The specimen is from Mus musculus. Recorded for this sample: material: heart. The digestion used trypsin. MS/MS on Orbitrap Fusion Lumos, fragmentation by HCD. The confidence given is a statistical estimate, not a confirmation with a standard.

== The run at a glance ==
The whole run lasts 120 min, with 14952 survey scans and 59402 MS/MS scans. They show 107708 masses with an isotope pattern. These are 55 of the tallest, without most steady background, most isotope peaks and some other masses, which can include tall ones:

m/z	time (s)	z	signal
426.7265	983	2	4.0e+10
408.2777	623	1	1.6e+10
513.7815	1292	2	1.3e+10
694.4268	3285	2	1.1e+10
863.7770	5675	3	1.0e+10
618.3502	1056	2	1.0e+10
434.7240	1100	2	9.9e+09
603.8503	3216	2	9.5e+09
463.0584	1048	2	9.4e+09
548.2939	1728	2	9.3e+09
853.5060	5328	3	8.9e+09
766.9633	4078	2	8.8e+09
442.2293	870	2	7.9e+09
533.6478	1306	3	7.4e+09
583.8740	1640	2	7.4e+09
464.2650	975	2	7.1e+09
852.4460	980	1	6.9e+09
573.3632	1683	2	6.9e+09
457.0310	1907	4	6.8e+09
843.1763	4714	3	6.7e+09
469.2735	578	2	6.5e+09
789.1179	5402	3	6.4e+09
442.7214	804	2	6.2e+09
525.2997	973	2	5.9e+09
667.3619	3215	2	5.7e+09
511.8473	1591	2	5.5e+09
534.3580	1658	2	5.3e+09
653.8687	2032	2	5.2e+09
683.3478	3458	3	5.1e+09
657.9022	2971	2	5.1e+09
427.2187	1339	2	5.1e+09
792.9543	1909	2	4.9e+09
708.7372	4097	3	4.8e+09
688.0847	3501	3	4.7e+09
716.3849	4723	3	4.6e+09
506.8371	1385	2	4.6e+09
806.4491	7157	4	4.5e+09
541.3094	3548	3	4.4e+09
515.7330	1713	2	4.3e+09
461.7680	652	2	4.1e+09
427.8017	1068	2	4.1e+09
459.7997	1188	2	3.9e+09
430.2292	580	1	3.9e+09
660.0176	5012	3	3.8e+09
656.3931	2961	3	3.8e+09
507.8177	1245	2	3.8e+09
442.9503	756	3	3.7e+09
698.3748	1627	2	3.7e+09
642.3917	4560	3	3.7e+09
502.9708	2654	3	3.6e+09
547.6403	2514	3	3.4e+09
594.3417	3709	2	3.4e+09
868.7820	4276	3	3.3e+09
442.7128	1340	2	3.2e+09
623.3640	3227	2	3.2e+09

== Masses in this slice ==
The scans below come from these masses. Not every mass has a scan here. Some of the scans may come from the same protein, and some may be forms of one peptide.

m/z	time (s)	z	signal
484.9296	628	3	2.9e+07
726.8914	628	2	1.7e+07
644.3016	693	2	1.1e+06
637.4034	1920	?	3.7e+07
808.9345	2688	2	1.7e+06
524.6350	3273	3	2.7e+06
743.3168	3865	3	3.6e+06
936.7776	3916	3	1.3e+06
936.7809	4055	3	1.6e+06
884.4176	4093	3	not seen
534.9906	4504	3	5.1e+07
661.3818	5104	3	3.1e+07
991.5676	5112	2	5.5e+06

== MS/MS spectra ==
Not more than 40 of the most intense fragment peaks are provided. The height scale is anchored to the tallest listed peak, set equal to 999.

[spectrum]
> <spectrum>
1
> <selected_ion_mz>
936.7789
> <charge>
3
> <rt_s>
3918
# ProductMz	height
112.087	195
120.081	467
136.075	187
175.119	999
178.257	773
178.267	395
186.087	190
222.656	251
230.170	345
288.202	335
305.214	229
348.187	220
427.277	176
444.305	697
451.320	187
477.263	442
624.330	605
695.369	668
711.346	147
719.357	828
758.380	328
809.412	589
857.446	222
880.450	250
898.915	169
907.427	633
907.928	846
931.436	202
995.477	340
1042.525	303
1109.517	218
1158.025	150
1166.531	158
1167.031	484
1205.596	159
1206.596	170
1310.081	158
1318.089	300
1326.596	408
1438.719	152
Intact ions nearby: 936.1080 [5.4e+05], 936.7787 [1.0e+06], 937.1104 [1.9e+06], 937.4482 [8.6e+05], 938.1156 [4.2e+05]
Proposed peptides:
1) [TMTpro]-GDFANAN[Deamidated]NFDNTYGQVSEDLRR: 90%
Fragment matches: 112.09 immonium R-NH3, 120.08 immonium F, 136.08 immonium Y, 175.12 y1+, 186.09 AN internal, 222.66 y3++, 305.21 intact tag, 427.28 y3-NH3+, 444.31 y3+, 477.26 b2+, 624.33 b3+, 695.37 b4+, 719.36 y12++, 758.38 y6-NH3+, 809.41 b5+, 857.45 y7-NH3+, 880.45 b6+, 898.92 y15-NH3++, 907.43 y15++, 907.93 y15++ isotope, 995.48 b7+, 1042.53 y9-NH3+, 1109.52 b8+, 1158.03 y20-NH3++, 1166.53 y20++, 1205.60 y10-NH3+, 1206.60 y10-NH3+ isotope

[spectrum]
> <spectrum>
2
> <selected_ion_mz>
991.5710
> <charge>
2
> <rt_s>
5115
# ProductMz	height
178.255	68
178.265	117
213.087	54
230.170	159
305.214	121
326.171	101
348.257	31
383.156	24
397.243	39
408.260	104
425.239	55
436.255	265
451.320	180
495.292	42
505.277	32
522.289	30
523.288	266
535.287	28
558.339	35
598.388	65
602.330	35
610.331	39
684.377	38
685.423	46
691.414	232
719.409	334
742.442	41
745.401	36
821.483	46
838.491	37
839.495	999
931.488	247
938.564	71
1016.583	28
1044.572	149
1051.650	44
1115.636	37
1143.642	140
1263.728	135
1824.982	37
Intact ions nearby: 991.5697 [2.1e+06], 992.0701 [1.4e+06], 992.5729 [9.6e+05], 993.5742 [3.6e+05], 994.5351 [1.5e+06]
Proposed peptides:
1) [TMTpro]-MSPVPDLVPGSFK[TMTpro]: 99%
Fragment matches: 213.09 PD internal, 305.21 intact tag, 326.17 PDL internal, 408.26 a1+, 425.24 VPDL internal, 436.26 b1+, 451.32 y1+, 495.29 a2+, 505.28 b2-H2O+, 522.29 PVPDL internal, 523.29 b2+, 598.39 y2+, 602.33 b3-H2O+, 685.42 y3+, 691.41 a4+, 719.41 b4+, 742.44 y4+, 821.48 y5-H2O+, 839.50 y5+, 931.49 b6+, 938.56 y6+, 1016.58 a7+, 1044.57 b7+, 1051.65 y7+, 1143.64 b8+, 1263.73 y9+

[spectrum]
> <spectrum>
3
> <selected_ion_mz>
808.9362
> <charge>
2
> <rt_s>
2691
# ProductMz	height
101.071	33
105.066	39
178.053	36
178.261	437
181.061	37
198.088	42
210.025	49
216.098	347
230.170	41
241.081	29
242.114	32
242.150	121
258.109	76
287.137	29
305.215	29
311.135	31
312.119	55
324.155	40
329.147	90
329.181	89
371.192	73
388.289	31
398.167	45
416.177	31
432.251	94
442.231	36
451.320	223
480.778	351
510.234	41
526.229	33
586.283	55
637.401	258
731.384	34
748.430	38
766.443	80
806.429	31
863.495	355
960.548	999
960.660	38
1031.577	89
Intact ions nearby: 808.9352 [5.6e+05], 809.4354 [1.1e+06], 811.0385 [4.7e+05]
Proposed peptides:
1) SQLQEAPPEWK[TMTpro]: 99%
Fragment matches: 101.07 immonium Q, 198.09 b2-H2O+, 216.10 b2+, 242.15 QL internal, 258.11 QE internal, 305.22 intact tag, 311.14 QEA-H2O internal, 324.16 PPE internal, 329.15 QEA internal, 329.18 b3+, 371.19 LQE internal, 442.23 LQEA internal, 451.32 y1+, 480.78 y5++, 510.23 PPEW internal, 586.28 b5+, 637.40 y2+, 748.43 y3-H2O+, 766.44 y3+, 863.50 y4+, 960.55 y5+, 1031.58 y6+

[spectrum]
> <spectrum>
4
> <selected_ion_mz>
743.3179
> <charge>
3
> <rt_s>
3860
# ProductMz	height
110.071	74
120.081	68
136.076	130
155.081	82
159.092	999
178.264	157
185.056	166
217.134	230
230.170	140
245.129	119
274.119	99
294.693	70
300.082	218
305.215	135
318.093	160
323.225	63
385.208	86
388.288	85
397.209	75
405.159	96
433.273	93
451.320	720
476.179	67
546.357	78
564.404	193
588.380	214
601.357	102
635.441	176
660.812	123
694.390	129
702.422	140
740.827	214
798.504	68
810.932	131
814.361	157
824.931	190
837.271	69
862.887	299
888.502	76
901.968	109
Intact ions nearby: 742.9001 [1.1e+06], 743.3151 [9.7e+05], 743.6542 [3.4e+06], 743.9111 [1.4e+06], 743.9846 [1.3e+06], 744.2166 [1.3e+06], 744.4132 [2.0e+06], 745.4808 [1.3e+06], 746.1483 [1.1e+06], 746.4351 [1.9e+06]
Proposed peptides:
1) DSDWPFC[Carbamidomethyl]SDDDWNHK[TMTpro]: 99%
Fragment matches: 110.07 immonium H, 120.08 immonium F, 159.09 immonium W, 185.06 b2-H2O+, 217.13 PF-CO internal, 245.13 PF internal, 294.69 y2++, 300.08 b3-H2O+, 305.22 intact tag, 318.09 b3+, 405.16 PFC[Carbamidomethyl] internal, 451.32 y1+, 588.38 y2+, 660.81 y8++, 702.42 y3+, 740.83 y9++, 814.36 y10++, 862.89 y11++, 888.50 y4+

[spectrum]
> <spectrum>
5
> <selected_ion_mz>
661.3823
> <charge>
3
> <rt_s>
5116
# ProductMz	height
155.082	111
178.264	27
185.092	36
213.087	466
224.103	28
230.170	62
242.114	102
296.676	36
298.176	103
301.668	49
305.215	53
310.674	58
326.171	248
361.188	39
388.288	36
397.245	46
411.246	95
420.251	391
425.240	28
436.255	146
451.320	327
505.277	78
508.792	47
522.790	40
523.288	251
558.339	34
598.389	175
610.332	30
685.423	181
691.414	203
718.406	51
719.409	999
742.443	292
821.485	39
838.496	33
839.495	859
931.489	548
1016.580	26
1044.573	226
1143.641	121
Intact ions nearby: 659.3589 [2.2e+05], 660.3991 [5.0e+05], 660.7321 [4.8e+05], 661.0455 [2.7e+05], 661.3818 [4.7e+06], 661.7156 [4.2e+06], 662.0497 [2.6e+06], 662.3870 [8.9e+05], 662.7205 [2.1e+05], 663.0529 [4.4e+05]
Same neutral mass as scan 2, in a different charge state and at about the same time. Shared peaks include that scan's b6+, b7+, b8+, y1+, y2+, y3+, y4+ and y5+.
Proposed peptides:
1) [TMTpro]-MSPVPDLVPGSFK[TMTpro]: 99%
Fragment matches: 155.08 PG internal, 185.09 SP internal, 213.09 PD internal, 224.10 PGS-H2O internal, 242.11 PGS internal, 305.22 intact tag, 326.17 PDL internal, 411.25 y5-H2O++, 420.25 y5++, 425.24 VPDL internal, 436.26 b1+, 451.32 y1+, 505.28 b2-H2O+, 523.29 b2+, 598.39 y2+, 685.42 y3+, 691.41 a4+, 719.41 b4+, 742.44 y4+, 821.49 y5-H2O+, 839.50 y5+, 931.49 b6+, 1016.58 a7+, 1044.57 b7+, 1143.64 b8+

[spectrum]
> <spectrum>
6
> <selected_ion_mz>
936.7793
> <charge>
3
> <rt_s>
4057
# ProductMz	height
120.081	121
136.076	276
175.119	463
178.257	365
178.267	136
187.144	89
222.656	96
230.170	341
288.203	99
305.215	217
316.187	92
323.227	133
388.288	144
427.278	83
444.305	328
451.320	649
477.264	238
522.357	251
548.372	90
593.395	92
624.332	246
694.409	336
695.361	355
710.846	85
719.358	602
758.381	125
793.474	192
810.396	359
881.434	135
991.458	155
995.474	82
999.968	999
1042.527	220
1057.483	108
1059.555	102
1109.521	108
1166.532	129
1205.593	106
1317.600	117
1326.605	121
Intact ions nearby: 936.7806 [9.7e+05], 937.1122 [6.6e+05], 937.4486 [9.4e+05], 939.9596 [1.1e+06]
Same precursor as scan 1, but 2 min later. A modification may sit on another residue here, which would move the fragments between the two sites. The peaks in common include scan 1's b3+, b7+, b8+, y1+, y3+, y3++, y12++ and y20++.
Proposed peptides:
1) [TMTpro]-GDFAN[Deamidated]ANNFDNTYGQVSEDLRR: 99%
Fragment matches: 120.08 immonium F, 136.08 immonium Y, 175.12 y1+, 222.66 y3++, 305.22 intact tag, 427.28 y3-NH3+, 444.31 y3+, 477.26 b2+, 624.33 b3+, 710.85 y12-NH3++, 719.36 y12++, 758.38 y6-NH3+, 810.40 b5+, 881.43 b6+, 991.46 y17-NH3++, 995.47 b7+, 999.97 y17++, 1042.53 y9-NH3+, 1057.48 y18++, 1059.56 y9+, 1109.52 b8+, 1166.53 y20++, 1205.59 y10-NH3+, 1317.60 b21++

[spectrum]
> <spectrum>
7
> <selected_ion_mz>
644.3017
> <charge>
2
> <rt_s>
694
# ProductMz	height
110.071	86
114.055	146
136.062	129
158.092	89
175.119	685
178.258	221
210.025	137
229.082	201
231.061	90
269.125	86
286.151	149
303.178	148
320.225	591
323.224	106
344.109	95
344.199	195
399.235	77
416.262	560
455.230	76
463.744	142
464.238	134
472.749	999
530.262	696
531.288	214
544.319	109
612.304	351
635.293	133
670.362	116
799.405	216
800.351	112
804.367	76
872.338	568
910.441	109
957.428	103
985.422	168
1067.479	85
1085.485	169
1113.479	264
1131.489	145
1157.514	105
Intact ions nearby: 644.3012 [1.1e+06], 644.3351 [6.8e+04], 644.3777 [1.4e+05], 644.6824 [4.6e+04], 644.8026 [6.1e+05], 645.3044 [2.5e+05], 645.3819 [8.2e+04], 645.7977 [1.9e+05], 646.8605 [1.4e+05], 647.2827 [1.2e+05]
Proposed peptides:
1) [Acetyl]-ADDQERDLQR: 99%
Fragment matches: 114.06 b1+, 158.09 y1-NH3+, 175.12 y1+, 229.08 b2+, 231.06 DD internal, 286.15 y2-NH3+, 303.18 y2+, 344.11 b3+, 344.20 y5++, 399.24 y3-NH3+, 416.26 y3+, 463.74 y7-H2O++, 464.24 y7-NH3++, 472.75 y7++, 530.26 y8++, 531.29 y4+, 635.29 p-H2O++, 670.36 y5-NH3+, 799.41 y6-NH3+, 872.34 b7+, 957.43 a8+, 985.42 b8+, 1085.49 a9+, 1113.48 b9+, 1157.51 y9-NH3+

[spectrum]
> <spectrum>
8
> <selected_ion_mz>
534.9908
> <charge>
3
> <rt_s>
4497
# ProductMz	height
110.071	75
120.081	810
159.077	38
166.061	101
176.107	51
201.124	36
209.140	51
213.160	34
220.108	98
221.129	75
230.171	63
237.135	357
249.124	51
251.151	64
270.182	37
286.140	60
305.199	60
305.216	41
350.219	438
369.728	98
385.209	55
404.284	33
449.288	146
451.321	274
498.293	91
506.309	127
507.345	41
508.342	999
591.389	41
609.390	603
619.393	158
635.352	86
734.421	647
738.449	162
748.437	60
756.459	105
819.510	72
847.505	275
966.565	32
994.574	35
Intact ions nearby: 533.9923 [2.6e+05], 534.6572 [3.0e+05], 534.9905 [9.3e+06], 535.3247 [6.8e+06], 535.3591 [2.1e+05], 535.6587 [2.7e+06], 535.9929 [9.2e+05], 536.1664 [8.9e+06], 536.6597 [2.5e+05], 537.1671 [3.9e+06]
Proposed peptides:
1) [TMTpro]-RC[Carbamidomethyl]LFLTGK[TMTpro]: 20%
2) [TMTpro]-RC[Carbamidomethyl]LLFTGK[TMTpro]: 5%
3) [TMTpro]-RLLFC[Carbamidomethyl]TGK[TMTpro]: 5%
Fragment matches, assuming the first: 120.08 immonium F, 159.08 TG internal, 305.20 y3++, 305.22 intact tag, 451.32 y1+, 508.34 y2+, 609.39 y3+

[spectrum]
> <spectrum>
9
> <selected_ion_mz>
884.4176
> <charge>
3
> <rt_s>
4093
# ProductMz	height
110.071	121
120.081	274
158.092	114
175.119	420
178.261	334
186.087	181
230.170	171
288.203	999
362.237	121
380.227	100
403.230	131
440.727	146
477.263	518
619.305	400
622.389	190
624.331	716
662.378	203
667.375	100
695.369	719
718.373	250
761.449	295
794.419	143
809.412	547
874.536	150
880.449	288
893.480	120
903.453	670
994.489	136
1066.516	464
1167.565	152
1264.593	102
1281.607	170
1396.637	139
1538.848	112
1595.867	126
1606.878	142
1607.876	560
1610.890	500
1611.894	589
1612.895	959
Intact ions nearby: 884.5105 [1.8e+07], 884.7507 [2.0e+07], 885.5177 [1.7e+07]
Compared with scan 1, the neutral mass is about 157.08 Da lighter. The peaks in common include that scan's b2+, b3+, b4+, b5+, b6+ and y1+.
Proposed peptides:
1) [TMTpro]-GDFANANNFDNTYGQVSEDLR: 99%
Fragment matches: 120.08 immonium F, 158.09 y1-NH3+, 175.12 y1+, 186.09 AN internal, 288.20 y2+, 362.24 b1+, 403.23 y3+, 477.26 b2+, 619.31 y5+, 624.33 b3+, 667.38 a4+, 695.37 b4+, 718.37 y6+, 809.41 b5+, 880.45 b6+, 903.45 y8+, 994.49 b7+, 1066.52 y9+, 1167.57 y10+, 1281.61 y11+, 1396.64 y12+
Another precursor seems to contribute: [TMTpro]-GGGSVVIVGSVAGFTR, 2+, precursor 884.01. Ions: 662.38 b5+, 761.45 b6+, 794.42 y8+, 874.54 b7+, 893.48 y9+

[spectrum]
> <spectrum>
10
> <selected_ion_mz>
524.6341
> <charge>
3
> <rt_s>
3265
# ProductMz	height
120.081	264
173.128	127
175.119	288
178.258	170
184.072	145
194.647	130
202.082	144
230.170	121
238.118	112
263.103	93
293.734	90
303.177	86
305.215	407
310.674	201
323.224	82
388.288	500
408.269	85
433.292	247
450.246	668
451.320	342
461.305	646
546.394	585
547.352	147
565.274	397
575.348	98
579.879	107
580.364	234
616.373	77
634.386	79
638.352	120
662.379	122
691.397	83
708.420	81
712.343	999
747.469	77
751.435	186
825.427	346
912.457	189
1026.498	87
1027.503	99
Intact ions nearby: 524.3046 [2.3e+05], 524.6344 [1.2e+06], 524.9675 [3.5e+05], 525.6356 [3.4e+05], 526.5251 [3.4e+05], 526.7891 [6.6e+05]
Proposed peptides:
1) LK[TMTpro]NSLFDFQR: 99%
Fragment matches: 120.08 immonium F, 175.12 y1+, 184.07 NS-H2O internal, 202.08 NS internal, 263.10 FD internal, 303.18 y2+, 305.22 intact tag, 450.25 y3+, 546.39 b2+, 547.35 K[TMTpro]N internal, 565.27 y4+, 616.37 K[TMTpro]NS-H2O internal, 634.39 K[TMTpro]NS internal, 712.34 y5+, 747.47 b4+, 825.43 y6+, 912.46 y7+, 1026.50 y8+, 1027.50 y8+ isotope

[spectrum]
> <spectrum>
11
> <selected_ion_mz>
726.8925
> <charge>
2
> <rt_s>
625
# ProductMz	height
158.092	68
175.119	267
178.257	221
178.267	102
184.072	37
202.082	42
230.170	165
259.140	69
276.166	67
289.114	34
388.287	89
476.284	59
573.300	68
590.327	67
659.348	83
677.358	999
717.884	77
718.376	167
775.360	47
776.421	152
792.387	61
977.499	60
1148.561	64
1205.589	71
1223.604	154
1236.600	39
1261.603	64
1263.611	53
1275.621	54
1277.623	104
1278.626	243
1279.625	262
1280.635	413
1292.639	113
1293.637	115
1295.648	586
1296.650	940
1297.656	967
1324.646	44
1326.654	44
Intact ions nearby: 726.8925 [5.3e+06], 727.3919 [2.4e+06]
Proposed peptides:
1) NNK[TMTpro]DSNSLTR: 99%
Fragment matches: 158.09 y1-NH3+, 175.12 y1+, 259.14 y2-NH3+, 276.17 y2+, 289.11 SNS internal, 476.28 y4+, 573.30 y5-NH3+, 590.33 y5+, 659.35 y6-H2O+, 677.36 y6+, 717.88 p-H2O++, 718.38 p-NH3++, 775.36 y7-NH3+, 776.42 b4+, 792.39 y7+, 977.50 b6+

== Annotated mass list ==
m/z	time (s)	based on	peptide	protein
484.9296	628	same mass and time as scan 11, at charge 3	NNK[TMTpro]DSNSLTR	Fga
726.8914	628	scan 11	NNK[TMTpro]DSNSLTR	Fga
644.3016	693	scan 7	[Acetyl]-ADDQERDLQR	Ttc12
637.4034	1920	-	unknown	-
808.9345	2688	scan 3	SQLQEAPPEWK[TMTpro]	Fga
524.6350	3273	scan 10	LK[TMTpro]NSLFDFQR	Fga
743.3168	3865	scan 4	DSDWPFC[Carbamidomethyl]SDDDWNHK[TMTpro]	Fga
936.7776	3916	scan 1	[TMTpro]-GDFANAN[Deamidated]NFDNTYGQVSEDLRR	Fga
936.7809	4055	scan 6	[TMTpro]-GDFAN[Deamidated]ANNFDNTYGQVSEDLRR	Fga
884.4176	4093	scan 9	[TMTpro]-GDFANANNFDNTYGQVSEDLR	Fga
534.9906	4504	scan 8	[TMTpro]-RC[Carbamidomethyl]LFLTGK[TMTpro] (only a guess)	Ttc12, if the peptide is right
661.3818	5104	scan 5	[TMTpro]-MSPVPDLVPGSFK[TMTpro]	Fga
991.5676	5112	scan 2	[TMTpro]-MSPVPDLVPGSFK[TMTpro]	Fga

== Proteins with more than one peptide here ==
- Scans 1, 2, 3, 4, 5, 6, 9, 10 and 11: 7 peptides of Fibrinogen alpha chain (Fga, E9PV24). These scans cover residues 50-64, 89-108, 116-137 and 227-250 of its 789 residues.